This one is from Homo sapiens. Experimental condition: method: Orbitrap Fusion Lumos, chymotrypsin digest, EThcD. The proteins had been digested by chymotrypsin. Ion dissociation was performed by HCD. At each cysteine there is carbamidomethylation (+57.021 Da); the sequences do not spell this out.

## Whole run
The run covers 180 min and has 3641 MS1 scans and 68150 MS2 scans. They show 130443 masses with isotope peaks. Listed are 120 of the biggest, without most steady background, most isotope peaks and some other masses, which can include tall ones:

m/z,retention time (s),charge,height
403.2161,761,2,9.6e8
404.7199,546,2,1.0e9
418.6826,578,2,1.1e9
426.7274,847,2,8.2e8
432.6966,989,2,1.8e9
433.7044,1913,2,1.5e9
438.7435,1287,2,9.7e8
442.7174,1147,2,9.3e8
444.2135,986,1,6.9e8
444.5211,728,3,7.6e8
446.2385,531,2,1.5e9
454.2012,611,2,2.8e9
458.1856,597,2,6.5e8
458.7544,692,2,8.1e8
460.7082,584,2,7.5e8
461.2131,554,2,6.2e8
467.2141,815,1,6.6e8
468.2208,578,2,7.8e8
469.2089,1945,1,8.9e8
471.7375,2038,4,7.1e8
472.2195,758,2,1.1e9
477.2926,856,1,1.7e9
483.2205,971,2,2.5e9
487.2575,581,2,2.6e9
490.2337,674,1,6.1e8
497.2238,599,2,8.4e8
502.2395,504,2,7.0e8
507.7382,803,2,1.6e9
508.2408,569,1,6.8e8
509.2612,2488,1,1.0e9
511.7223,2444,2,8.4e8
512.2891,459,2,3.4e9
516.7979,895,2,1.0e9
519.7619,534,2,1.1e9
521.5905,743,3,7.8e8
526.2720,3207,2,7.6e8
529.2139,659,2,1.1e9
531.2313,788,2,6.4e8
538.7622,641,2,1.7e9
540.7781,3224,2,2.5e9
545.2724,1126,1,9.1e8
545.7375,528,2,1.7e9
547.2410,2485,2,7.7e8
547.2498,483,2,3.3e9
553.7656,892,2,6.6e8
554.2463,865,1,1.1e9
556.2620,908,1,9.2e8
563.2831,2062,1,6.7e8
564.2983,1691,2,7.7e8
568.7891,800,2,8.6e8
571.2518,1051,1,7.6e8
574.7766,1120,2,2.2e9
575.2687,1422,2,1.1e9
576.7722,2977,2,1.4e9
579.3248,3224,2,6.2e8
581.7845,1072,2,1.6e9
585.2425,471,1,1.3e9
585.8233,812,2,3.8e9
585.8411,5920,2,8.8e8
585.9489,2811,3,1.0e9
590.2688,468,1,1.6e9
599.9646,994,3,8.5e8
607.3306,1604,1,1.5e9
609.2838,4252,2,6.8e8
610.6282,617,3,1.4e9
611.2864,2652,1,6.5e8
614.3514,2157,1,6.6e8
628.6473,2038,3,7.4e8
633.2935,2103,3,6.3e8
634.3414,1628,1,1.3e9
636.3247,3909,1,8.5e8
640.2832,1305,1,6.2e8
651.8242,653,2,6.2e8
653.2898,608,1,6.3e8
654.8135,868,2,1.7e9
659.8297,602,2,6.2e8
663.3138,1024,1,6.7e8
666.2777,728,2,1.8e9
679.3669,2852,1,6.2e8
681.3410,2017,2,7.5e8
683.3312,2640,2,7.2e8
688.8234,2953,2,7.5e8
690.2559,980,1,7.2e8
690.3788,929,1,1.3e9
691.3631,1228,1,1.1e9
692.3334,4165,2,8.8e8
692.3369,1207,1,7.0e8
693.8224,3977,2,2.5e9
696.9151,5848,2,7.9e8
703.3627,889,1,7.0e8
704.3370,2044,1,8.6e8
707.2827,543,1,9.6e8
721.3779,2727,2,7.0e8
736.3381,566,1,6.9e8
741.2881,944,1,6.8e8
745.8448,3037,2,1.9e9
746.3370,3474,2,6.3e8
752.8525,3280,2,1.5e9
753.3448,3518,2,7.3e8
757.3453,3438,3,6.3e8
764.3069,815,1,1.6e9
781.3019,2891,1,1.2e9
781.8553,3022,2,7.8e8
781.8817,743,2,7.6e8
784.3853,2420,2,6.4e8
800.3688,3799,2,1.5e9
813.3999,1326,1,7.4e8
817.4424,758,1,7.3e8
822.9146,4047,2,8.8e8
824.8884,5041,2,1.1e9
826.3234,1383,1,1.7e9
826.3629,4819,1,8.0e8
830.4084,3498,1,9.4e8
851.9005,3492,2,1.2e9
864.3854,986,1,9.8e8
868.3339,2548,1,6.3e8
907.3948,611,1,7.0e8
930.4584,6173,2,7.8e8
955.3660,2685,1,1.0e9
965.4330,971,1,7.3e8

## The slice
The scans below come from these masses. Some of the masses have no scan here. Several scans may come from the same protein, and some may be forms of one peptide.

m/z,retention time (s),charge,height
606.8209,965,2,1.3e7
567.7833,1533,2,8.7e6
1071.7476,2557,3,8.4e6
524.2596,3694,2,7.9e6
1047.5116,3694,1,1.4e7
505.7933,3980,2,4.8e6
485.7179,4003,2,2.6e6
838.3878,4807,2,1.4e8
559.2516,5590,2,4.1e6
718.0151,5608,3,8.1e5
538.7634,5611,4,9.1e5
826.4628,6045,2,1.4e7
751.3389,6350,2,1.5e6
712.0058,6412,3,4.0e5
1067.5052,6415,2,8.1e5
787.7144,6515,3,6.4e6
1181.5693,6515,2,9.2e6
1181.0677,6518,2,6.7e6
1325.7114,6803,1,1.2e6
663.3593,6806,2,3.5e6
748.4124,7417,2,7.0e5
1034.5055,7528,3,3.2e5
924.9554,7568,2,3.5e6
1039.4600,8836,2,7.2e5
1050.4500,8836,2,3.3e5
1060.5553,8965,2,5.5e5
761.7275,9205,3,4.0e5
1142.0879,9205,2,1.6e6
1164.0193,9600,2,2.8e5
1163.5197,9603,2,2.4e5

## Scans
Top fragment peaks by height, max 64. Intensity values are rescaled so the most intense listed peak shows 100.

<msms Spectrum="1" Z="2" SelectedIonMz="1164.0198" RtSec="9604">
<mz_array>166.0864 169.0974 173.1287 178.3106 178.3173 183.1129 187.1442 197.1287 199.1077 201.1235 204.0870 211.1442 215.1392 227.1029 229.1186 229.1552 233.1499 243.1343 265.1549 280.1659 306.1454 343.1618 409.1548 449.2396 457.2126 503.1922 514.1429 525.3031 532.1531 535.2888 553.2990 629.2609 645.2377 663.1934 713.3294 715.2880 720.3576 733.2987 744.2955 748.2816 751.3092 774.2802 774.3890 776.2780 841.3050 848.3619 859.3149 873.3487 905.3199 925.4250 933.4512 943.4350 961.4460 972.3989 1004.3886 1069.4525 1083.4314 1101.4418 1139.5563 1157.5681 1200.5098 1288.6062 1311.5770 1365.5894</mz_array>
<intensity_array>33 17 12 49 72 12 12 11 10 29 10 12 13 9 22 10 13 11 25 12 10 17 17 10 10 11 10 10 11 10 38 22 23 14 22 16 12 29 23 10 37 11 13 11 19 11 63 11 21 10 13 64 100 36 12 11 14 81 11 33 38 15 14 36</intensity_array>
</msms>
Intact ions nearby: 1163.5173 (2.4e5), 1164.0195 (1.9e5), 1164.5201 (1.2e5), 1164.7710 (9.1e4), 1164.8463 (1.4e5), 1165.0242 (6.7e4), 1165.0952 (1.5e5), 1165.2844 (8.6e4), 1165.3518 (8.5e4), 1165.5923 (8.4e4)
First choice: TFCPTGSPIPVMEGDDDIEVF picked at isotope +1, 0.90
Annotated peaks:
961.45 → b9
943.44 → b9-H2O
553.30 → int PTGSPI
751.31 → b7
1365.59 → y12
1157.57 → b11
166.09 → y1
733.30 → b7-H2O
265.15 → y2
629.26 → int PVMEGD
343.16 → int PTGS
409.15 → b3
1288.61 → b12
933.45 → a9
848.36 → b8
1139.56 → b11-H2O
457.21 → int PVME

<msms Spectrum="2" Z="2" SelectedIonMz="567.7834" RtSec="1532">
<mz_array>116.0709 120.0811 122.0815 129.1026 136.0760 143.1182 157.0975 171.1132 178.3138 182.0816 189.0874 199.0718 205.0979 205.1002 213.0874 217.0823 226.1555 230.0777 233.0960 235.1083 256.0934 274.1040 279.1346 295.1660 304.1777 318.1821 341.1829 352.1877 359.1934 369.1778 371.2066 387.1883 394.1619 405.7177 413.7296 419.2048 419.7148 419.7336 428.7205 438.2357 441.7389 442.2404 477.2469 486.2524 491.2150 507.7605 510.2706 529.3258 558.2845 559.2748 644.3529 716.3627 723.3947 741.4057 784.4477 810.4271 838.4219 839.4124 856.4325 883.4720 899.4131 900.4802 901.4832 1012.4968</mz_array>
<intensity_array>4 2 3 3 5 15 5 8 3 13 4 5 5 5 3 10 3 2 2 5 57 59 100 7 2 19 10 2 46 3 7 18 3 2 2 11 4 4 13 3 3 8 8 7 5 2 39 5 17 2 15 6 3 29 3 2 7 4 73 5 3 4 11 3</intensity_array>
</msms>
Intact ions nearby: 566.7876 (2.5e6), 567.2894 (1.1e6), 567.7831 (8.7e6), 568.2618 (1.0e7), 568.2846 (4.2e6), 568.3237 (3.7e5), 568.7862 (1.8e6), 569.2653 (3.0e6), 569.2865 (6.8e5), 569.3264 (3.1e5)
First choice: DFRPKPDPY, 0.98
Annotated peaks:
279.13 → y2
856.43 → b7
510.27 → y8++
741.41 → b6
644.35 → b5
428.72 → b7++
182.08 → y1
419.20 → b3
341.18 → int KPD
477.25 → b8++
838.42 → b7-H2O
371.21 → b6++
716.36 → y6
491.22 → y4
235.11 → a2
529.33 → int FRPK
136.08 → immonium Y
419.71 → b7-H2O++
839.41 → b7-NH3
213.09 → int PD
394.16 → y3
438.24 → int PKPD
226.16 → int PK
723.39 → b6-H2O
559.27 → prec-NH3++
304.18 → int FR
120.08 → immonium F

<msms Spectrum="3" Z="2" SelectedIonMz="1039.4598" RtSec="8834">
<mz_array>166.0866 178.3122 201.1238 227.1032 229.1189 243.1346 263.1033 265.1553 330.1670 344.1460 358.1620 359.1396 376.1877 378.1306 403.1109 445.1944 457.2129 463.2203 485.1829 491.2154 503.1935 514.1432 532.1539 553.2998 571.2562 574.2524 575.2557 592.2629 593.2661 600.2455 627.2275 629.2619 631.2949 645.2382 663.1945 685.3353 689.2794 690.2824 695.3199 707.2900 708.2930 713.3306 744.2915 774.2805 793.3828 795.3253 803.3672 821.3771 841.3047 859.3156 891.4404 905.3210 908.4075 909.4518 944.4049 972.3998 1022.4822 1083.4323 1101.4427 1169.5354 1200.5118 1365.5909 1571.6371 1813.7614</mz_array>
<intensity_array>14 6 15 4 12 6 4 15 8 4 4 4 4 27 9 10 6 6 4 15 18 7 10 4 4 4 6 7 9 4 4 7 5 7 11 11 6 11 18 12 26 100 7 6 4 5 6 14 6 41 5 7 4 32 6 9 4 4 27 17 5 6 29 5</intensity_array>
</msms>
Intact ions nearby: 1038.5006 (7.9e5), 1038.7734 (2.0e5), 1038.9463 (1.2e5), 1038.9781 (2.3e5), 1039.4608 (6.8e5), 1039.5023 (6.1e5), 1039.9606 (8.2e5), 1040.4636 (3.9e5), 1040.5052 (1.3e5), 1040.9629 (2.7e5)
First choice: CPTGSPIPVMEGDDDIEVF, 0.99
Annotated peaks:
713.33 → b7
909.45 → b9
1571.64 → b15
695.32 → b7-H2O
503.19 → b5
1169.54 → b11
265.16 → y2
166.09 → y1
685.34 → a7
403.11 → int GDDD
629.26 → int PVMEGD
457.21 → int PVME
1365.59 → y12
891.44 → b9-H2O
1813.76 → b17
359.14 → b3
485.18 → b5-H2O
553.30 → int PTGSPI
376.19 → y3-H2O
600.25 → b6
358.16 → int DIE
1022.48 → b10-H2O
344.15 → int DDI

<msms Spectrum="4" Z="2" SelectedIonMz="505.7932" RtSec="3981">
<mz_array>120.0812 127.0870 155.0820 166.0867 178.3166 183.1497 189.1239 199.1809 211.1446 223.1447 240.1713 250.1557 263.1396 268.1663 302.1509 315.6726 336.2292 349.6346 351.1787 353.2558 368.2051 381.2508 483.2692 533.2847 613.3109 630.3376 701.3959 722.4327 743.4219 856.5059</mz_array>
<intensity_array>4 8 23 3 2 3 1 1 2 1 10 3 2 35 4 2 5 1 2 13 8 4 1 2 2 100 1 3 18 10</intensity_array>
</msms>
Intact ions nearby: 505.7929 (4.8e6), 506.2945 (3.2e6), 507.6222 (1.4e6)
First choice: GPLLPNRPF, 0.99
Annotated peaks:
630.34 → y5
268.17 → b3
155.08 → b2
743.42 → y6
353.26 → a4
240.17 → a3
856.51 → y7
127.09 → a2
368.21 → int PNR
381.25 → b4
120.08 → immonium F
183.15 → int PL-CO
250.16 → b3-H2O
166.09 → y1
613.31 → y5-NH3
315.67 → y5++
533.28 → y4
263.14 → y2
211.14 → int PL

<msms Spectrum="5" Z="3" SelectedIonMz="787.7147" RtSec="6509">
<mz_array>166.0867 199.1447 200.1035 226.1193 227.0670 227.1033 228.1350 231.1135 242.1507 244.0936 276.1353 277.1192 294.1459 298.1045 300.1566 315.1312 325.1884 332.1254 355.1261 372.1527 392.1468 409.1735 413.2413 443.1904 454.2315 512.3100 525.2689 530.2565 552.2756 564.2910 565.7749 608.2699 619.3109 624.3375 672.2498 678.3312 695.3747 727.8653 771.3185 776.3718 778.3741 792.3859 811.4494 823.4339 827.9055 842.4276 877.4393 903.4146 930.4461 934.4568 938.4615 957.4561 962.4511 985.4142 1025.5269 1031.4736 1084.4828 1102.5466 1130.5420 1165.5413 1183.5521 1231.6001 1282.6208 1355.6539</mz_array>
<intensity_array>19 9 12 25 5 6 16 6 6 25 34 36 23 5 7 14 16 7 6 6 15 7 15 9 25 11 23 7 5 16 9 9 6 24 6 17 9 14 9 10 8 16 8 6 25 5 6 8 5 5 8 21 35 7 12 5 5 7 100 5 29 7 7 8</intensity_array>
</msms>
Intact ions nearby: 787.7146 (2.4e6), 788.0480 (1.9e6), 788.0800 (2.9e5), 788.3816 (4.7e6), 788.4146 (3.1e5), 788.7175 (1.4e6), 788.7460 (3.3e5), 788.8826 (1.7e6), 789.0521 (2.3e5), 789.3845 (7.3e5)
First choice: VQAQHPDWPAPQVEAVAQDQF, 0.99
Annotated peaks:
1130.54 → b10
277.12 → y2-NH3
962.45 → b8
276.14 → y2-H2O
244.09 → int QD
454.23 → int PQVE
226.12 → int PQ
827.91 → b15++
624.34 → int PQVEAV
294.15 → y2
525.27 → int PQVEA
166.09 → y1
678.33 → b12++
325.19 → int PQV
564.29 → b5
228.14 → b2
792.39 → b14++
392.15 → y3-NH3
727.87 → b13++
315.13 → int AQD
200.10 → int QA
776.37 → b7
608.27 → y5
565.77 → b10++
443.19 → int AQDQ
778.37 → y7
1355.65 → b12
1231.60 → y11
409.17 → y3
1102.55 → a10
530.26 → b9++
300.16 → int VEA
372.15 → int QDQ
877.44 → b16++
242.15 → int AVA
934.46 → a8

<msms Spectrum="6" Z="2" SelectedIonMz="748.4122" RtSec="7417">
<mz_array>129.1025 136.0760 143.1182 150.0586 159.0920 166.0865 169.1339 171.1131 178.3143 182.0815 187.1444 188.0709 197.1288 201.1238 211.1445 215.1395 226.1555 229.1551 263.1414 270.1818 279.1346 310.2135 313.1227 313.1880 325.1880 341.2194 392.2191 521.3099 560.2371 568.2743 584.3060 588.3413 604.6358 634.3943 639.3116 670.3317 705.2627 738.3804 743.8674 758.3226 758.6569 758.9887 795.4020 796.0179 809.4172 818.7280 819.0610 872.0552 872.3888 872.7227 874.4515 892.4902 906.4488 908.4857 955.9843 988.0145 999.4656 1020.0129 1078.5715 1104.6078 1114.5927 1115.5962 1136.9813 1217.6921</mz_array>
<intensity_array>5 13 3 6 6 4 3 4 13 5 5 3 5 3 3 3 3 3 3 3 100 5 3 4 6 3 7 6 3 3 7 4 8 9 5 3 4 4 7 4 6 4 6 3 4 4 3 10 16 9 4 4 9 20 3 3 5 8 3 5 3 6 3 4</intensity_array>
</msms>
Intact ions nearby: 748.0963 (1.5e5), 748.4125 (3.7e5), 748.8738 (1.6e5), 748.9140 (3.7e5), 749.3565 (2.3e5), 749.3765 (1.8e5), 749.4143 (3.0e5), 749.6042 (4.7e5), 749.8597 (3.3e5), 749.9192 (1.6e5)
First choice: VAVAAGDPNLPVLPY, 0.99
Annotated peaks:
279.13 → y2
908.49 → b10
136.08 → immonium Y
634.39 → int PNLPVL
584.31 → b7
392.22 → y3
795.40 → b9
325.19 → int PNL
521.31 → int PNLPV
197.13 → int PV
182.08 → y1
1104.61 → b12
310.21 → int LPV
588.34 → y5
1217.69 → b13
171.11 → b2
313.19 → int AVAA
211.14 → int LP
270.18 → b3
341.22 → b4
169.13 → int PV-CO
143.12 → a2

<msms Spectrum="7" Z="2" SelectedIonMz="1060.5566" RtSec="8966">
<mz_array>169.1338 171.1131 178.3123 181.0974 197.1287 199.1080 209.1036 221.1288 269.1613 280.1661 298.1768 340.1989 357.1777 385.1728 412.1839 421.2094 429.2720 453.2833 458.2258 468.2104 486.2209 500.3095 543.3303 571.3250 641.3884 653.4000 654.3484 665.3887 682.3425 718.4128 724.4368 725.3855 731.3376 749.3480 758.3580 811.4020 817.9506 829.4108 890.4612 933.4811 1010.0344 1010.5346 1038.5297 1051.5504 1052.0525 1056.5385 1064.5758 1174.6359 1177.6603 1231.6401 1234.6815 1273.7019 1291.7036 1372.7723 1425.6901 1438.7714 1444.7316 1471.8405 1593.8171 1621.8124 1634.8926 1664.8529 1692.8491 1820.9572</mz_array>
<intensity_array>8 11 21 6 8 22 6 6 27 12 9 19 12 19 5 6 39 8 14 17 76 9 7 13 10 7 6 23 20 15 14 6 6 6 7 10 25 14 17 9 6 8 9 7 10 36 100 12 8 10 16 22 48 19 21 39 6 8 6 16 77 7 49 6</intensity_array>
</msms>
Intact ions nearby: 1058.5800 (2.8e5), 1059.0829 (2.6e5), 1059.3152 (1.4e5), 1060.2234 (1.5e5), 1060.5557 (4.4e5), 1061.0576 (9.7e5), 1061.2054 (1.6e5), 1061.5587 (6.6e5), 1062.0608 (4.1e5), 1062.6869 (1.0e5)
First choice: TPTGEPVFGGLPQN[+0.9840]ASLIAHL, 0.95
Annotated peaks:
1064.58 → y10
1634.89 → y16
486.22 → b5
1291.70 → y13
1438.77 → y14
1056.54 → b11
269.16 → y2
817.95 → y16++
199.11 → b2
1273.70 → y13-H2O
682.34 → b7
385.17 → int PTGE
340.20 → y3
468.21 → b5-H2O
1234.68 → y12
829.41 → b8
458.23 → a5
724.44 → y7
571.33 → int PVFGGL
357.18 → b4
171.11 → a2
1052.05 → prec-NH3++
811.40 → b8-H2O
1038.53 → b11-H2O
453.28 → y4
1010.53 → y20++ 13C
169.13 → int PV-CO
197.13 → int PV
1177.66 → y11
1051.55 → prec-H2O++
653.40 → y6
181.10 → b2-H2O
209.10 → int AH
654.35 → a7
1010.03 → y20++
1820.96 → y18
412.18 → int PQN[+0.9840]A

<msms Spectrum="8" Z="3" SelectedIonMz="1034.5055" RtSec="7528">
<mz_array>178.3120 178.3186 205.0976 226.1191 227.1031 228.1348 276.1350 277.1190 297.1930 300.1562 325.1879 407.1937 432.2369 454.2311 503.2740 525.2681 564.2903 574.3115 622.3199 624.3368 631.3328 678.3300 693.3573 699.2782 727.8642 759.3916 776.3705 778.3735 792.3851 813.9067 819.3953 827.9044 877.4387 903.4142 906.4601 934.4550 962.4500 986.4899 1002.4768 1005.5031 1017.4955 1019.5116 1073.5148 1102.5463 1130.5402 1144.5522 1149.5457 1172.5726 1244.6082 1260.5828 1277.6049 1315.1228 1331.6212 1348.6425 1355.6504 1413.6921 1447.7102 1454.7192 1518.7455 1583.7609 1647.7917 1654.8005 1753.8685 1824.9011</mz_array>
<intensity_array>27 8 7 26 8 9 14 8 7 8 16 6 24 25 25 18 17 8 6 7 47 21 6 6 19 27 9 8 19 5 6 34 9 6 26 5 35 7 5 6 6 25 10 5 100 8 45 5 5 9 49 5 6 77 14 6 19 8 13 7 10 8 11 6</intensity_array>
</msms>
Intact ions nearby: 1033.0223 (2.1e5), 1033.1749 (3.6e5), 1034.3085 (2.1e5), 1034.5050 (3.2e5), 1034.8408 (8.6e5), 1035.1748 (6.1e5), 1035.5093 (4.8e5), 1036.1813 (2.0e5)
Relative to scan 5, the neutral mass is about 740.37 Da heavier. Recurring here: scan 5's b8, b10, b12, b12++, b13++, b14++, b15++ and b16++. Shifted by that mass: that scan's y1 to 906.46 (y8 here), y3 to 1149.55 (y10 here), y5 to 1348.64 (y12 here), y7 to 1518.75 (y14 here).
First choice: VQAQHPDWPAPQVEAVAQDQFQGAARAW, 0.99
Annotated peaks:
1130.54 → b10
1348.64 → y12
1277.60 → y11
631.33 → y6
1149.55 → y10
962.45 → b8
827.90 → b15++
759.39 → y7
906.46 → y8
226.12 → int PQ
503.27 → y4
454.23 → int PQVE
432.24 → y3
678.33 → b12++
792.39 → b14++
1447.71 → y13
727.86 → b13++
525.27 → int PQVEA
564.29 → b5
325.19 → int PQV
276.14 → y2
1355.65 → b12
1518.75 → y14
1753.87 → b16
1647.79 → y15
776.37 → b7
1260.58 → y11-NH3
228.13 → b2
877.44 → b16++
1454.72 → b13
1654.80 → b15
300.16 → int VEA
574.31 → y5
624.34 → int PQVEAV
986.49 → y18++
1583.76 → b14
205.10 → y1
622.32 → int PAPQVE
1331.62 → y12-NH3
819.40 → b15-NH3++
1824.90 → b17
1017.50 → y9-NH3
1413.69 → b26++
934.46 → a8
1102.55 → a10

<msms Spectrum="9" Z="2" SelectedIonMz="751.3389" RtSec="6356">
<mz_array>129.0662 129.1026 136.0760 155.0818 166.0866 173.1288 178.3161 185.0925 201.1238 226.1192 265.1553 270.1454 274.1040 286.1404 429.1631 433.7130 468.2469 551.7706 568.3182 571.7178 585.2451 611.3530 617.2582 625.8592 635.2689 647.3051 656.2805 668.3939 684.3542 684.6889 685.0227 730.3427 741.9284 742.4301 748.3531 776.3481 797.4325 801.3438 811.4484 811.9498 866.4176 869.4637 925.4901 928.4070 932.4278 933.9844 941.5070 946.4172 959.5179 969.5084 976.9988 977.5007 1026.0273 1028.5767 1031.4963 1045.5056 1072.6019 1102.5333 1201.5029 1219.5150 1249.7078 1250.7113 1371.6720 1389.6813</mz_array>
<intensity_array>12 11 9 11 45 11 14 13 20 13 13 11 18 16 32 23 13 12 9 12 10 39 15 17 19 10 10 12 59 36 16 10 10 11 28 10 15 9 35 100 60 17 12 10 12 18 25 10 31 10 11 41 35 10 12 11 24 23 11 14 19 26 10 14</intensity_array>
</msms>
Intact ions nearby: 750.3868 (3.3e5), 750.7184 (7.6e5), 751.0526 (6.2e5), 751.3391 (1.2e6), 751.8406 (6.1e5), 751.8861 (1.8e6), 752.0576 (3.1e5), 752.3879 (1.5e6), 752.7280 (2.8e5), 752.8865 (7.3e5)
First choice: SGEPTYLGN[+0.9840]ETSVF, 0.85
Annotated peaks:
166.09 → y1
748.35 → b7
635.27 → b6
274.10 → b3
617.26 → b6-H2O
1219.52 → b12-H2O
265.16 → y2
730.34 → b7-H2O
136.08 → immonium Y

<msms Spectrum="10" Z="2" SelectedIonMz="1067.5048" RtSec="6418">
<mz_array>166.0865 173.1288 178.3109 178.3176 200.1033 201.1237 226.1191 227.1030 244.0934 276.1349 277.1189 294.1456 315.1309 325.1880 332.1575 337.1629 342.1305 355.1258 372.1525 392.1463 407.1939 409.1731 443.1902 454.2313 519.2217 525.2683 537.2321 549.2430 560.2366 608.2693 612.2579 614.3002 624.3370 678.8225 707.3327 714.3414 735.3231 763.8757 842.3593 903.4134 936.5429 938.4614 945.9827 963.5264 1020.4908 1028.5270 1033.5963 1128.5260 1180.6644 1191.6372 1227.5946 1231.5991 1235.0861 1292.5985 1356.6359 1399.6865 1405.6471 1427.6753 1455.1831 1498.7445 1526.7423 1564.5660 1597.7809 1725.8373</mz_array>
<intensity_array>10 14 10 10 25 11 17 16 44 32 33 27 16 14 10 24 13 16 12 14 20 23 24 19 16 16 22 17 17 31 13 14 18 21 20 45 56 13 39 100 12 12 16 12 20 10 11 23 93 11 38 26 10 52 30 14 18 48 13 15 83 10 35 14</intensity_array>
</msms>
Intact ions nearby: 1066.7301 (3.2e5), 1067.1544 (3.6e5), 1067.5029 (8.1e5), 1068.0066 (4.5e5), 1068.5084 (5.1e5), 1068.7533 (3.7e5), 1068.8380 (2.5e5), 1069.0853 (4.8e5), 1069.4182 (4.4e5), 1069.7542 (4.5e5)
Against scan 5, this peptide measures about 227.13 Da lighter. The peaks in common include scan 5's y1, y2, y3, y5 and y11. Moved by the same mass: scan 5's b5 to 337.16 (b3 here), b7 to 549.24 (b5 here), b8 to 735.32 (b6 here), b10 to 903.41 (b8 here), b12 to 1128.53 (b10 here).
First choice: AQHPDWPAPQVEAVAQDQF, 0.99
Annotated peaks:
903.41 → b8
1526.74 → b14
735.32 → b6
1427.68 → b13
714.34 → b13++
244.09 → int QD
1227.59 → b11
1597.78 → b15
277.12 → y2-NH3
276.13 → y2-H2O
608.27 → y5
1356.64 → b12
294.15 → y2
1231.60 → y11
200.10 → b2
443.19 → int AQDQ
337.16 → b3
1128.53 → b10
409.17 → y3
537.23 → y4
678.82 → b12++
707.33 → y6
454.23 → int PQVE
624.34 → int PQVEAV
226.12 → int PQ
549.24 → b5
519.22 → y4-H2O
315.13 → int AQD
525.27 → int PQVEA
1498.74 → a14
392.15 → y3-NH3
1399.69 → y13
325.19 → int PQV
1725.84 → b16
614.30 → b11++
763.88 → b14++
372.15 → int QDQ
166.09 → y1

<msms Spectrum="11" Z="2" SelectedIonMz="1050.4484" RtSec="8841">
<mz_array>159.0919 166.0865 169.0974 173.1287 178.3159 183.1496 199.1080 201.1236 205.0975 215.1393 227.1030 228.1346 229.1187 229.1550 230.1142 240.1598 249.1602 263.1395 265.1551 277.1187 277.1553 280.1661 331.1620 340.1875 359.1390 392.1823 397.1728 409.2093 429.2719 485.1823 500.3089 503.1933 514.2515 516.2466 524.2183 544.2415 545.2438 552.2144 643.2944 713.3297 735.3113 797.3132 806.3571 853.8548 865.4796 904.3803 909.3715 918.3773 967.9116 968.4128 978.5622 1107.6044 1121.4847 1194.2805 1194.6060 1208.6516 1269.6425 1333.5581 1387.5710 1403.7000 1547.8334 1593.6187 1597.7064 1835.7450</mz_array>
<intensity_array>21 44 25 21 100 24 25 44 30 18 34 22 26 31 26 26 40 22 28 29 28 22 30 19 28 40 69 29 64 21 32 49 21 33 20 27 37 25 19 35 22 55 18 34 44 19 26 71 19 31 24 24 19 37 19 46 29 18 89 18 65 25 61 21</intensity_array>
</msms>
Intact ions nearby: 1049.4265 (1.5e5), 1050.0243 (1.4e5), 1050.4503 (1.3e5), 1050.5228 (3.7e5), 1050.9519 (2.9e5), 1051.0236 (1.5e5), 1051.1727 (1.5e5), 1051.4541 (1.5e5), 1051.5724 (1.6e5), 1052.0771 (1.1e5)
First choice: CPTGSPIPVMEGDDDIEVF and a sodium ion in place of a proton (+21.982 Da), position not fixed by the fragments, 0.40
Annotated peaks:
1387.57 → y12
1597.71 → y14
503.19 → b5
166.09 → y1
713.33 → b7
265.16 → y2
359.14 → b3
1593.62 → b15
1835.75 → b17
485.18 → b5-H2O

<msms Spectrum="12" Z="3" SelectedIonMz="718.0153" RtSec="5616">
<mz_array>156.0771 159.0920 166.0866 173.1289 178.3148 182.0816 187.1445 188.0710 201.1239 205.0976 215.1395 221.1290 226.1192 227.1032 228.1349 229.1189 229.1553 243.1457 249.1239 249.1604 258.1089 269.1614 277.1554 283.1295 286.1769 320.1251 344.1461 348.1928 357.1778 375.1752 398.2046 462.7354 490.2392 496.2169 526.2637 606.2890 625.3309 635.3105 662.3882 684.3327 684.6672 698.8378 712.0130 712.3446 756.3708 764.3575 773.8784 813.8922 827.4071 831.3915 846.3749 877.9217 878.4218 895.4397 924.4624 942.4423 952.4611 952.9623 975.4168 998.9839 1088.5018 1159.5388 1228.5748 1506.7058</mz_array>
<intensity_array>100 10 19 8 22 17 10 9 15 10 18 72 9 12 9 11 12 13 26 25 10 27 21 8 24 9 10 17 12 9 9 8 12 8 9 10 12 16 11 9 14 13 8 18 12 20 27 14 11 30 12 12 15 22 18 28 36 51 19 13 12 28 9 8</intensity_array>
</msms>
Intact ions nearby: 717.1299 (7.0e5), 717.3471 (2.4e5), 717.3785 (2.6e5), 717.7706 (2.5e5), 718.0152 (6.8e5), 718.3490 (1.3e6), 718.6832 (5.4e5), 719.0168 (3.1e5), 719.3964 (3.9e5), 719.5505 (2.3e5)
First choice: TFNKDGFRDFPAMVQELH, 0.90
Annotated peaks:
156.08 → y1
221.13 → a2
952.96 → y16++ 13C
952.46 → y16++
831.39 → y14++
942.44 → b16++
773.88 → y13++
269.16 → y2
249.12 → b2
895.44 → y15++
764.36 → b13++
924.46 → y8
712.34 → prec-NH3+++
635.31 → y16+++
878.42 → b15++ 13C
813.89 → b14++
684.67 → y17+++ 13C
698.84 → b12++
998.98 → b17++
243.15 → int NK
877.92 → b15++
357.18 → int VQE
756.37 → y6
625.33 → y5
827.41 → y7
205.10 → int GF
606.29 → b5
258.11 → int QE
526.26 → y4
1228.57 → b10
684.33 → y17+++
228.13 → int VQ
398.20 → y3
320.13 → int DGF
462.74 → y8++
712.01 → prec-H2O+++

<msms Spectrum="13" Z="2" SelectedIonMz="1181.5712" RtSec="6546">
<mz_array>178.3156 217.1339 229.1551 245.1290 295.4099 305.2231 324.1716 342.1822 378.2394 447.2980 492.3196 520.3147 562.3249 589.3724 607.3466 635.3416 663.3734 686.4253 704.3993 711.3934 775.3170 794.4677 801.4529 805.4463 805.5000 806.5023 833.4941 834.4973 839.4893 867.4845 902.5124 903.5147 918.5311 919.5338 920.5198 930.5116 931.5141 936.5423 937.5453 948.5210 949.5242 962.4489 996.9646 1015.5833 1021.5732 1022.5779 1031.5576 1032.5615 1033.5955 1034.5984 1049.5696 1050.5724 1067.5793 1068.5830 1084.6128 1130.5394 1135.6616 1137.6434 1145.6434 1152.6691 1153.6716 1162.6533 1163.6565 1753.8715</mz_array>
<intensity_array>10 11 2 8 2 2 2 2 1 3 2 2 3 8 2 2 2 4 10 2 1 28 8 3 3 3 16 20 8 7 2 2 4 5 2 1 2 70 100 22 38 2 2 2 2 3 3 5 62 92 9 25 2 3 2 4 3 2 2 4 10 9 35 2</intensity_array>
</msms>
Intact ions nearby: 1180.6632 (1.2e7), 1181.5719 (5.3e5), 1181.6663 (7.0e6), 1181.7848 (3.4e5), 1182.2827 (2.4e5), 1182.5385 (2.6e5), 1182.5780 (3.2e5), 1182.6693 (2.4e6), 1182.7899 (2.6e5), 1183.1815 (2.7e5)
First choice: no reliable match

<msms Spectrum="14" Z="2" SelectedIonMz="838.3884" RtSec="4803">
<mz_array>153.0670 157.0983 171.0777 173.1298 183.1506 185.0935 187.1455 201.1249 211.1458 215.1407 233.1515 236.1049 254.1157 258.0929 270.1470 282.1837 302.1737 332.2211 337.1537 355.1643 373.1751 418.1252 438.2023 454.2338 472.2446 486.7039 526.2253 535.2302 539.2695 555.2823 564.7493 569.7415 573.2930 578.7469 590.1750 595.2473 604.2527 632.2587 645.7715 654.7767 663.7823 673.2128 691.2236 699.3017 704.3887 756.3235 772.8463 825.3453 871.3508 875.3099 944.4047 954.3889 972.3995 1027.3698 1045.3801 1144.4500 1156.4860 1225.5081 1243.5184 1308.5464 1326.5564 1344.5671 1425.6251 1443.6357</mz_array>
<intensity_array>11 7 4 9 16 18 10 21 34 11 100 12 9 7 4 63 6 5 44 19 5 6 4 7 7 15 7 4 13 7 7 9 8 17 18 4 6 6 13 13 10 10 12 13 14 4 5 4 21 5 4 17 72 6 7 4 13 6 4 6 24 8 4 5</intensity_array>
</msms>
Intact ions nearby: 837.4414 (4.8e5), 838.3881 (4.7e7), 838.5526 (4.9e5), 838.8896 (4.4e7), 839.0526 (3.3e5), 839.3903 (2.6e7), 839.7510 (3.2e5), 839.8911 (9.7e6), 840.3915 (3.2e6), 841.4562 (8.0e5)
First choice: PLAPCCGDTPSSTVTL, 0.99
Annotated peaks:
233.15 → y2
972.40 → b9
282.18 → b3
211.15 → b2
1326.56 → b13-H2O
871.35 → b8
201.12 → int TV
185.09 → int PS
590.18 → int PCCGD
954.39 → b9-H2O
183.15 → a2
704.39 → y7
1156.49 → b11
539.27 → b5
699.30 → b6
691.22 → int PCCGDT
215.14 → y2-H2O
173.13 → int TV-CO
573.29 → int PSSTVT
1344.57 → b13
472.24 → int PSSTV
258.09 → int PC
157.10 → int PS-CO
1225.51 → b12-H2O
418.13 → int PCC
302.17 → int TVT
1443.64 → b14
373.18 → int TPSS
332.22 → y3
1243.52 → b12
756.32 → b7
1425.63 → b14-H2O
944.40 → a9

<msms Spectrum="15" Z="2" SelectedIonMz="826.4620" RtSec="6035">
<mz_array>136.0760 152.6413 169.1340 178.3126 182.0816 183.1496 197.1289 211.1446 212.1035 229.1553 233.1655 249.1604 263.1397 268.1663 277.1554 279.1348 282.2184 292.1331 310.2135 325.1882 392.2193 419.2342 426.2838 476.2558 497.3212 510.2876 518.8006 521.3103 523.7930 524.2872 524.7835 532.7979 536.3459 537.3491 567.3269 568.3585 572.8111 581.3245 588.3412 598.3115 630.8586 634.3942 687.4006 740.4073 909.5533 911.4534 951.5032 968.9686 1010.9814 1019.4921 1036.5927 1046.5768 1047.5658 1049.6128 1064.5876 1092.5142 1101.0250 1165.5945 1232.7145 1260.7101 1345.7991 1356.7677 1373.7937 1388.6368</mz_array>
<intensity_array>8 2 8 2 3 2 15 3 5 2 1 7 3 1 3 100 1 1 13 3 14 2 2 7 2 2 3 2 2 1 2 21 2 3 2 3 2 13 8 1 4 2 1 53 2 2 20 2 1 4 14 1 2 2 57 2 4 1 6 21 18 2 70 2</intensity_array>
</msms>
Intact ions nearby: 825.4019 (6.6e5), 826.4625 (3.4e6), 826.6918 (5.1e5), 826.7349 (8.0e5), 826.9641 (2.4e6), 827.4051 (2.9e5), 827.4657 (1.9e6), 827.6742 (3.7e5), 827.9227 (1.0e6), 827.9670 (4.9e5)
Against scan 6, this peptide measures about 156.10 Da heavier. Recurring here: scan 6's y1, y2, y3 and y5. Moved by the same mass: scan 6's b3 to 426.28 (b4 here), b4 to 497.32 (b5 here), b7 to 740.41 (b8 here), b9 to 951.50 (b10 here), b10 to 1064.59 (b11 here).
First choice: RVAVAAGDPNLPVLPY, 0.99
Annotated peaks:
279.13 → y2
1373.79 → b14
1064.59 → b11
740.41 → b8
1260.71 → b13
532.80 → b11++
951.50 → b10
1345.80 → a14
197.13 → int PV
392.22 → y3
1036.59 → a11
581.32 → b12++
310.21 → int LPV
588.34 → y5
169.13 → int PV-CO
136.08 → immonium Y
476.26 → b10++
1232.71 → a13
212.10 → int PN
630.86 → b13++
568.36 → b6
325.19 → int PNL
211.14 → int LP
182.08 → y1
572.81 → b12-NH3++
497.32 → b5
426.28 → b4
634.39 → int PNLPVL
521.31 → int PNLPV
1356.77 → b14-NH3
523.79 → b11-H2O++
419.23 → b9++
1047.57 → b11-NH3
183.15 → int LP-CO
524.29 → b11-NH3++
687.40 → b14++
1046.58 → b11-H2O

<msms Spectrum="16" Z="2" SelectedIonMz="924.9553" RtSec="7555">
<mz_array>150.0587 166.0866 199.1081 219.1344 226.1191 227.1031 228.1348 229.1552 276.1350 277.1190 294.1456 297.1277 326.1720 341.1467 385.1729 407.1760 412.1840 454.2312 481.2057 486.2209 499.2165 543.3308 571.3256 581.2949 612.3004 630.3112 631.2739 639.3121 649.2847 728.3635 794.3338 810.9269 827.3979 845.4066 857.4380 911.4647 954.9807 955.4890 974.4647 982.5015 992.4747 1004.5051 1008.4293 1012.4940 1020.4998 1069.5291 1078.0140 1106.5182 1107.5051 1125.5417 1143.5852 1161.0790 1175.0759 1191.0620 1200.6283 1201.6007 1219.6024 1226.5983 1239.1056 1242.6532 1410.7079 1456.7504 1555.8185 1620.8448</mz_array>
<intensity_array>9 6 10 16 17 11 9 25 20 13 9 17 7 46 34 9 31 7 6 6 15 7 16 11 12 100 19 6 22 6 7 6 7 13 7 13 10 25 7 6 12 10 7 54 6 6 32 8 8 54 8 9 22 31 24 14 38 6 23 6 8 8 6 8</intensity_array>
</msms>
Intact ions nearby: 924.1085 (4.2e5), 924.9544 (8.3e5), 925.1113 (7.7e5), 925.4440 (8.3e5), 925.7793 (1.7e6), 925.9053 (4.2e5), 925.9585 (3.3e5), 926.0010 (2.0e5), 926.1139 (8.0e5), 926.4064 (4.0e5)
First choice: YTPTGEPVFGGLPQN[+0.9840]ASL, 0.85; YTPTGEPVFGGLPQ[+0.9840]NASL, 0.05
Annotated peaks, assuming the first:
630.31 → y6
341.15 → int PQN[+0.9840]
1219.60 → b12
385.17 → int PTGE
412.18 → int PQN[+0.9840]A
1200.63 → y12
649.28 → b6
631.27 → b6-H2O
571.33 → int PVFGGL
219.13 → y2
499.22 → int PQN[+0.9840]AS
1201.60 → b12-H2O
845.41 → b8
992.47 → b9
612.30 → y6-H2O
581.29 → int PTGEPV
1004.51 → y10
228.13 → int GGL
1106.52 → b11
857.44 → y9
454.23 → int LPQN[+0.9840]
326.17 → int EPV
827.40 → b8-H2O
974.46 → b9-H2O

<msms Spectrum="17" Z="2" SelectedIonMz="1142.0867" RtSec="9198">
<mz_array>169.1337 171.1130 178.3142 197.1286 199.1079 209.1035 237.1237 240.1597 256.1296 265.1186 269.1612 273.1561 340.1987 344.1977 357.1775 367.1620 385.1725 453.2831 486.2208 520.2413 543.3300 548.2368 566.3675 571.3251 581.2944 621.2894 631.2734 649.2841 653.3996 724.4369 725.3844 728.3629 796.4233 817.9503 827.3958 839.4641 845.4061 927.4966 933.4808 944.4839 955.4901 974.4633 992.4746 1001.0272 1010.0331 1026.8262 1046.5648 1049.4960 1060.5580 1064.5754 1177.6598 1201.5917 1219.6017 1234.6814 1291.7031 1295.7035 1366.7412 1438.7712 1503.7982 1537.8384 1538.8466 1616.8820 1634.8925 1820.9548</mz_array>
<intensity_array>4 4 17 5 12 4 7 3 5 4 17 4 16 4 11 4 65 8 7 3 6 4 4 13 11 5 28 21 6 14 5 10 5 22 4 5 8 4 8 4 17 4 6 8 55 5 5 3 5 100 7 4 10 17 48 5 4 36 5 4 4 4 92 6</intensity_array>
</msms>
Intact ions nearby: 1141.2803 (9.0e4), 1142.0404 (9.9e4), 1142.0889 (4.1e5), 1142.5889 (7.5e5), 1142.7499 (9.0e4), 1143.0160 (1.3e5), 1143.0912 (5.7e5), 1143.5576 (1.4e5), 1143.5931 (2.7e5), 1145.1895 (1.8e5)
Against scan 7, the neutral mass is about 163.06 Da heavier. Shared peaks include scan 7's y11, y12, y13, y14, y16, y16++, y18 and y20++. Moved by the same mass: that scan's b4 to 520.24 (b5 here), b5 to 649.28 (b6 here), b7 to 845.41 (b8 here), b8 to 992.47 (b9 here), b11 to 1219.60 (b12 here).
First choice: YTPTGEPVFGGLPQN[+0.9840]ASLIAHL, 0.99
Annotated peaks:
1064.58 → y10
1634.89 → y16
385.17 → int PTGE
1010.03 → y20++
1291.70 → y13
1438.77 → y14
631.27 → b6-H2O
817.95 → y16++
649.28 → b6
269.16 → y2
1234.68 → y12
340.20 → y3
724.44 → y7
571.33 → int PVFGGL
199.11 → int TP
581.29 → int PTGEPV
357.18 → int TPTG
1219.60 → b12
845.41 → b8
453.28 → y4
1001.03 → y20-H2O++
1177.66 → y11
237.12 → a2
992.47 → b9
653.40 → y6
1820.95 → y18
621.29 → a6
839.46 → y8
1046.56 → y10-H2O
256.13 → int PTG
197.13 → int PV
1060.56 → y21++
1201.59 → b12-H2O
265.12 → b2
209.10 → int AH
169.13 → int PV-CO
974.46 → b9-H2O
171.11 → int GL
566.37 → y5
827.40 → b8-H2O
1538.85 → y15 13C
344.20 → int PVF
1616.88 → y16-H2O
1537.84 → y15
1049.50 → b10
520.24 → b5

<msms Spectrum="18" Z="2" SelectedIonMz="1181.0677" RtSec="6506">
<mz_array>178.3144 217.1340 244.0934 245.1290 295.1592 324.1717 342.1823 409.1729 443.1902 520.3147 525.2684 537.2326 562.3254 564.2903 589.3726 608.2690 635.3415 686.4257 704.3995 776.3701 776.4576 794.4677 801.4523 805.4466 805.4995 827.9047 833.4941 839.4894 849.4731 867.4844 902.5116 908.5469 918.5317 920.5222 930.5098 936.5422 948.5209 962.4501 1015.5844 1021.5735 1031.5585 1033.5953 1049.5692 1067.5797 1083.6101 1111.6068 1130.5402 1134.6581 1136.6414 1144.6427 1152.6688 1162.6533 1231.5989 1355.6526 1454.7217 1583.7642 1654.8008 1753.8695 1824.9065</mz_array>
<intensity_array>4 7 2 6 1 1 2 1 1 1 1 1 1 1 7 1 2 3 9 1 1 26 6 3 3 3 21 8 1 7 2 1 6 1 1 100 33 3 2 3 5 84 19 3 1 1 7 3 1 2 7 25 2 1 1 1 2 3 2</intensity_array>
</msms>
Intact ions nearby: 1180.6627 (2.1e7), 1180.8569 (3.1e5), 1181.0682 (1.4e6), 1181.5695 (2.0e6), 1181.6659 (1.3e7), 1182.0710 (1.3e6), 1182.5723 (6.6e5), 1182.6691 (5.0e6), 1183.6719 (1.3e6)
The same neutral mass as scan 5, at another charge and at about the same time. The peaks in common include that scan's b7, b8, b10, b12, b15++, y3, y5 and y11.
First choice: VQAQHPDWPAPQVEAVAQDQF, 0.90
Annotated peaks:
1130.54 → b10
962.45 → b8
1753.87 → b16
827.90 → b15++
1231.60 → y11
1824.91 → b17
1654.80 → b15
608.27 → y5
564.29 → b5
1583.76 → b14
1454.72 → b13
1355.65 → b12
776.37 → b7
409.17 → y3
537.23 → y4

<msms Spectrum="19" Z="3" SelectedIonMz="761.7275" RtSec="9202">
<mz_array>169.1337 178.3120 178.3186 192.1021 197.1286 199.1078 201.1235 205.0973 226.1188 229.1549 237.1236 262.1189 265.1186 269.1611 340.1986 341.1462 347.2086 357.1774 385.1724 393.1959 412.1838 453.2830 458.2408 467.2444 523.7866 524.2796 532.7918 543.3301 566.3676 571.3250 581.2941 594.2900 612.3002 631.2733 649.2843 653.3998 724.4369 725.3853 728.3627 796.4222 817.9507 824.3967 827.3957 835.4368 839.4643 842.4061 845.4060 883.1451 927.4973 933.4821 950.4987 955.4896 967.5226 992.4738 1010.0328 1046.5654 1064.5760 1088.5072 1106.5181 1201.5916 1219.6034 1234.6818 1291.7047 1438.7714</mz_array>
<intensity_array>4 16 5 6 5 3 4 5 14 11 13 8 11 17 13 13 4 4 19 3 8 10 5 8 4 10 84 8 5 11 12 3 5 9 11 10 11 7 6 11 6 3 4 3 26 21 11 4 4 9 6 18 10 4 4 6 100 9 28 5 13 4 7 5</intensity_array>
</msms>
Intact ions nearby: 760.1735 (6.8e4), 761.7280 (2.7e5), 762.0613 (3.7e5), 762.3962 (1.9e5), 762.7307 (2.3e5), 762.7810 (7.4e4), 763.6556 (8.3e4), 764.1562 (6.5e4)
The same neutral mass as scan 17, in a different charge state and at about the same time. Recurring here: that scan's y7, y8, y10, y12, y13, y14, y16++ and y20++.
First choice: YTPTGEPVFGGLPQN[+0.9840]ASLIAHL, 0.99
Annotated peaks:
1064.58 → y10
532.79 → y10++
1106.52 → b11
839.46 → y8
385.17 → int PTGE
269.16 → y2
226.12 → int PQ
237.12 → a2
341.15 → int PQN[+0.9840]
1219.60 → b12
340.20 → y3
581.29 → int PTGEPV
649.28 → b6
724.44 → y7
845.41 → b8
571.33 → int PVFGGL
265.12 → b2
967.52 → y9
453.28 → y4
653.40 → y6
524.28 → y10-NH3++
631.27 → b6-H2O
1088.51 → b11-H2O
262.12 → int FGG
412.18 → int PQN[+0.9840]A
1291.70 → y13
950.50 → y9-NH3
1046.57 → y10-H2O
817.95 → y16++
612.30 → int PQN[+0.9840]ASL
1438.77 → y14
197.13 → int PV
566.37 → y5
458.24 → int PVFGG
205.10 → int FG
1201.59 → b12-H2O
201.12 → int SL
827.40 → b8-H2O
992.47 → b9
523.79 → y10-H2O++
169.13 → int PV-CO
1234.68 → y12
1010.03 → y20++
357.18 → int TPTG
199.11 → int TP

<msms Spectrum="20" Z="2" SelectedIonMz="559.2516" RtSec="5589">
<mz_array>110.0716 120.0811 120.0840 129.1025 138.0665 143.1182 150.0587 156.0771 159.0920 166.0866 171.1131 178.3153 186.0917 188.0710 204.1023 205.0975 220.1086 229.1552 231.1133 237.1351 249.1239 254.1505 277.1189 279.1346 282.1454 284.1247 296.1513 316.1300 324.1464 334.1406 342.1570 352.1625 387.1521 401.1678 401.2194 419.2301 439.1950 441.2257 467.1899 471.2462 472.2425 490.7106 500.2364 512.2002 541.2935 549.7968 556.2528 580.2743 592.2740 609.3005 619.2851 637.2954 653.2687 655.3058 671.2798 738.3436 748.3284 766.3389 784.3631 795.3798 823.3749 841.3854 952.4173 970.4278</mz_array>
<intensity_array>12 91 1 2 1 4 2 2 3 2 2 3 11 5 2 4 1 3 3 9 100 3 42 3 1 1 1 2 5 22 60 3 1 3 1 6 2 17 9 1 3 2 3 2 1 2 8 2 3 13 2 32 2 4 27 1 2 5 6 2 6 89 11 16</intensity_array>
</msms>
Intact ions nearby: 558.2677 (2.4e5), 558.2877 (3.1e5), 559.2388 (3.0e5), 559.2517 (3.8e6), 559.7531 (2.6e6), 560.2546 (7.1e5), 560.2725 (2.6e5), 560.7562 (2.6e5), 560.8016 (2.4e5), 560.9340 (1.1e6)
First choice: FEGIDDVHW, 0.99
Annotated peaks:
249.12 → a2
120.08 → immonium F
841.39 → y7
342.16 → y2
277.12 → b2
671.28 → y5
334.14 → b3
441.23 → y3
970.43 → y8
110.07 → immonium H
952.42 → y8-H2O
467.19 → int DDVH
237.14 → int VH
556.25 → y4
784.36 → y6
823.37 → y7-H2O
324.15 → y2-H2O
143.12 → int GI-CO
205.10 → y1
401.17 → int GIDD
352.16 → int DVH
159.09 → immonium W
653.27 → y5-H2O
171.11 → int GI
316.13 → b3-H2O

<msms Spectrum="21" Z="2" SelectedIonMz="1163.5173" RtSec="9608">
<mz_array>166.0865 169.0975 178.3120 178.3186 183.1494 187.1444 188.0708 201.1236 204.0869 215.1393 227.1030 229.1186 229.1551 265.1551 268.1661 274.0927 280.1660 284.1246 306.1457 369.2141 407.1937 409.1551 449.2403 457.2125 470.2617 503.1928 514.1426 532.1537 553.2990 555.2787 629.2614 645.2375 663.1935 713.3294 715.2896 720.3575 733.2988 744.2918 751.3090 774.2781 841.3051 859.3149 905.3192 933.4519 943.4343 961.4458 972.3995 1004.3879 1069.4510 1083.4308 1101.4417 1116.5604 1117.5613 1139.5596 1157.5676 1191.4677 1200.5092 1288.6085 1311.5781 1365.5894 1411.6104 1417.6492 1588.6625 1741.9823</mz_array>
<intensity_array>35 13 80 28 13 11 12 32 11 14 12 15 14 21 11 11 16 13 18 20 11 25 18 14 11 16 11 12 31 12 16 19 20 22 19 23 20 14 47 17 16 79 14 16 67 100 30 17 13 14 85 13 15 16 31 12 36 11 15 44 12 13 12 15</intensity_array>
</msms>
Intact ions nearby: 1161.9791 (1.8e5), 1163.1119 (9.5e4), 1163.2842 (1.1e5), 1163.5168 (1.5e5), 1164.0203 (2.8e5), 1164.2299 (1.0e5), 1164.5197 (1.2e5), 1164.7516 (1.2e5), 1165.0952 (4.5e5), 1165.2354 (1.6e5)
Compared with scan 3, this peptide measures about 248.11 Da heavier. Recurring here: that scan's y1, y2 and y12. Shifted by that mass: that scan's b5 to 751.31 (b7 here), b7 to 961.45 (b9 here), b9 to 1157.57 (b11 here), b11 to 1417.65 (b13 here).
First choice: TFCPTGSPIPVMEGDDDIEVF, 0.90
Annotated peaks:
961.45 → b9
943.43 → b9-H2O
751.31 → b7
1365.59 → y12
166.09 → y1
1157.57 → b11
553.30 → int PTGSPI
409.16 → b3
265.16 → y2
733.30 → b7-H2O
1139.56 → b11-H2O
629.26 → int PVMEGD
933.45 → a9
457.21 → int PVME
1417.65 → b13
1288.61 → b12

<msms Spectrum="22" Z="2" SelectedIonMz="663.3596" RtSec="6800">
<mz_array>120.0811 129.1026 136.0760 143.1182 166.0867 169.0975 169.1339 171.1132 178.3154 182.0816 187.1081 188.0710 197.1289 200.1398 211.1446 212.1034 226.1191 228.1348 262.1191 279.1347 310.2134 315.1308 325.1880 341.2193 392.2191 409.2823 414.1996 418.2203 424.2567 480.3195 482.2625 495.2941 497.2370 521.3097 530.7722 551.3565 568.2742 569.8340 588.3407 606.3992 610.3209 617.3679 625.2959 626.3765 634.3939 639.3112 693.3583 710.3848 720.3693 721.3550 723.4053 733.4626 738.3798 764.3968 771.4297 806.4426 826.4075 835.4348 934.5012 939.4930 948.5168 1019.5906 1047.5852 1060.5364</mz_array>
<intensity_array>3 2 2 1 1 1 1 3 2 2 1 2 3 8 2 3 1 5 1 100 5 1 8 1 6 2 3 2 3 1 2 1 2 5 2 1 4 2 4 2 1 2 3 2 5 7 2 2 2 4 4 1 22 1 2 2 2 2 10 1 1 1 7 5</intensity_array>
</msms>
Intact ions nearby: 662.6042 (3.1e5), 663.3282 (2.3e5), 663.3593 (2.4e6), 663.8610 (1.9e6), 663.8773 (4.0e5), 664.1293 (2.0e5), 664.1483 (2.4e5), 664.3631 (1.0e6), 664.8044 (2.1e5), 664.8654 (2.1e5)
Relative to scan 6, the neutral mass is about 170.11 Da lighter. Shared peaks include scan 6's b2, y1, y2, y3 and y5. Shifted by that mass: that scan's b7 to 414.20 (b5 here), b9 to 625.30 (b7 here), b10 to 738.38 (b8 here), b12 to 934.50 (b10 here), b13 to 1047.59 (b11 here).
First choice: VAAGDPNLPVLPY, 0.99
Annotated peaks:
279.13 → y2
738.38 → b8
934.50 → b10
200.14 → int NL-CO
325.19 → int PNL
1047.59 → b11
392.22 → y3
228.13 → int NL
634.39 → int PNLPVL
521.31 → int PNLPV
310.21 → int LPV
721.36 → b8-NH3
588.34 → y5
197.13 → int PV
625.30 → b7
171.11 → b2
424.26 → int NLPV
414.20 → b5
212.10 → int PN
182.08 → y1
835.43 → b9
720.37 → b8-H2O
211.14 → int LP
710.38 → a8
136.08 → immonium Y
169.13 → int PV-CO
1019.59 → a11
315.13 → int AAGD
143.12 → a2

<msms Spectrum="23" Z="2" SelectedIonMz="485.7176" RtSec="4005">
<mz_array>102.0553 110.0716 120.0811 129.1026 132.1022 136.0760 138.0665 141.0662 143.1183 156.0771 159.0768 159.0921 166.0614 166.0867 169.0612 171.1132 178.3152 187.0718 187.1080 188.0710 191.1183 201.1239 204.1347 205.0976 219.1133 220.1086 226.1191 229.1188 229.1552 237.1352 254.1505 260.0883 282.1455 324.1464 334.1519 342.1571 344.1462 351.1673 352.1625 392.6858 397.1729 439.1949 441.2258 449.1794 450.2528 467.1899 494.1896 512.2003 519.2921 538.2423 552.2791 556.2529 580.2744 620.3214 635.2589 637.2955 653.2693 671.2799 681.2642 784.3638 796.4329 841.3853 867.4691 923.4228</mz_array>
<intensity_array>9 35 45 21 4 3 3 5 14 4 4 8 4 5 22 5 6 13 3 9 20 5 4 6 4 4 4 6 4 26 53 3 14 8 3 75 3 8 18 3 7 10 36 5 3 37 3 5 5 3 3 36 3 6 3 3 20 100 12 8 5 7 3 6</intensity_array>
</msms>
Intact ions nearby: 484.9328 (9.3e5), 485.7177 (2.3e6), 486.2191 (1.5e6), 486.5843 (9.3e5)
Compared with scan 20, the neutral mass is about 147.07 Da lighter. Shared peaks include that scan's y1, y2, y3, y4, y5, y6 and y7. Shifted by that mass: scan 20's b3 to 187.07 (b2 here).
First choice: EGIDDVHW, 0.99
Annotated peaks:
671.28 → y5
342.16 → y2
467.19 → int DDVH
556.25 → y4
441.23 → y3
110.07 → immonium H
237.14 → int VH
169.06 → b2-H2O
653.27 → y5-H2O
352.16 → int DVH
282.15 → b3-H2O
143.12 → int GI-CO
187.07 → b2
102.06 → a1
324.15 → y2-H2O
784.36 → y6
159.09 → immonium W
841.39 → y7
397.17 → b4-H2O
205.10 → y1
229.12 → int ID
512.20 → b5-H2O
201.12 → int ID-CO
171.11 → int GI
159.08 → a2
344.15 → int IDD
538.24 → y4-H2O
392.69 → y6++

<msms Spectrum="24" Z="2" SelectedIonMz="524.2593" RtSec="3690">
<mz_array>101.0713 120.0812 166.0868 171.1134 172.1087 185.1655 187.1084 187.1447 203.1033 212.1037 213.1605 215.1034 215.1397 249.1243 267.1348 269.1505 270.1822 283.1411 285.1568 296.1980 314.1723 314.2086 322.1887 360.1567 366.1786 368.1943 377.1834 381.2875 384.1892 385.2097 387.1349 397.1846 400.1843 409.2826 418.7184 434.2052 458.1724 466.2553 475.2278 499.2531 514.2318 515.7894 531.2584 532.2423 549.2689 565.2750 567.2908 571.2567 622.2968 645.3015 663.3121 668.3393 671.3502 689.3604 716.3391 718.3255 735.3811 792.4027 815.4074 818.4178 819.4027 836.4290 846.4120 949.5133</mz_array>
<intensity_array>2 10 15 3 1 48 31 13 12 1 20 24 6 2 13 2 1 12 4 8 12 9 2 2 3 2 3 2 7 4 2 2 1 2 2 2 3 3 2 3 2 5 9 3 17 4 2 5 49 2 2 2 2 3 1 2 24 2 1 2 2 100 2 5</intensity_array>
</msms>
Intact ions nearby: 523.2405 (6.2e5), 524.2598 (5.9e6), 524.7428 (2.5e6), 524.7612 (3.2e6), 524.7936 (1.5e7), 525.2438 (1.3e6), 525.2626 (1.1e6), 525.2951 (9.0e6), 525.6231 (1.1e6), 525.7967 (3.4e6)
First choice: DVVANPGQTF, 0.99
Annotated peaks:
187.11 → a2
215.10 → b2
549.27 → y5
166.09 → y1
267.13 → y2
314.17 → b3
283.14 → int ANP
120.08 → immonium F
531.26 → y5-H2O
384.19 → int PGQT
385.21 → b4
285.16 → int VAN
499.25 → b5
377.18 → y3-H2O
532.24 → y5-NH3
249.12 → y2-H2O
101.07 → immonium Q
397.18 → int NPGQ
663.31 → y6
645.30 → y6-H2O
434.21 → y4-H2O
270.18 → int VVA
716.34 → y7-H2O
815.41 → y8-H2O

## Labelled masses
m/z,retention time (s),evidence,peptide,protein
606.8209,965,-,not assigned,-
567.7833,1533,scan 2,DFRPKPDPY,CLN5
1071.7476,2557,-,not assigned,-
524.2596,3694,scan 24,DVVANPGQTF,HYAL1
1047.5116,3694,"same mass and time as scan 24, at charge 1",DVVANPGQTF,HYAL1
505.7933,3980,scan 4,GPLLPNRPF,HYAL1
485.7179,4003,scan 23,EGIDDVHW,CLN5
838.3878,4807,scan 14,PLAPCCGDTPSSTVTL,-
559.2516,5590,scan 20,FEGIDDVHW,CLN5
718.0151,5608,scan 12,TFNKDGFRDFPAMVQELH,-
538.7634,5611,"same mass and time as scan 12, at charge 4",TFNKDGFRDFPAMVQELH,-
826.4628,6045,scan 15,RVAVAAGDPNLPVLPY,HYAL1
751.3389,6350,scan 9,SGEPTYLGN[+0.9840]ETSVF,CLN5
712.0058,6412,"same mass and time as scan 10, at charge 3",AQHPDWPAPQVEAVAQDQF,HYAL1
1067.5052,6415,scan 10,AQHPDWPAPQVEAVAQDQF,HYAL1
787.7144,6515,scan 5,VQAQHPDWPAPQVEAVAQDQF,HYAL1
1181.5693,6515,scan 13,not assigned,-
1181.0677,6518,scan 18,VQAQHPDWPAPQVEAVAQDQF,HYAL1
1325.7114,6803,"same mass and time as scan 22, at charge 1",VAAGDPNLPVLPY,HYAL1
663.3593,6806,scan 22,VAAGDPNLPVLPY,HYAL1
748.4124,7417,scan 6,VAVAAGDPNLPVLPY,HYAL1
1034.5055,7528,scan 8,VQAQHPDWPAPQVEAVAQDQFQGAARAW,HYAL1
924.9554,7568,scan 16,YTPTGEPVFGGLPQN[+0.9840]ASL (site uncertain),HYAL1
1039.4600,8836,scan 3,CPTGSPIPVMEGDDDIEVF,CLN5
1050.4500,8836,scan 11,"CPTGSPIPVMEGDDDIEVF and a sodium ion in place of a proton (+21.982 Da), position not fixed by the fragments (only a guess)","CLN5, if the peptide is right"
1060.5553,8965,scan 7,TPTGEPVFGGLPQN[+0.9840]ASLIAHL,HYAL1
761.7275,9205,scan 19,YTPTGEPVFGGLPQN[+0.9840]ASLIAHL,HYAL1
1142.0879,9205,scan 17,YTPTGEPVFGGLPQN[+0.9840]ASLIAHL,HYAL1
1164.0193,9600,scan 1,TFCPTGSPIPVMEGDDDIEVF picked at isotope +1,CLN5
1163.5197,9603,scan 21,TFCPTGSPIPVMEGDDDIEVF,CLN5

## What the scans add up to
- Scans 1, 2, 3, 9, 20, 21 and 23: 6 peptides of Bis(monoacylglycero)phosphate synthase CLN5 (CLN5, O75503). These scans cover residues 61-69, 75-95, 167-175 and 263-276 of its 358 residues. Scan 11 may belong here too.
- Scans 4, 5, 6, 7, 8, 10, 15, 16, 17, 18, 19, 22 and 24: 11 peptides of Hyaluronidase-1 (HYAL1, Q12794). These scans cover residues 24-32, 57-66, 85-106, 155-182 and 271-286 of its 435 residues.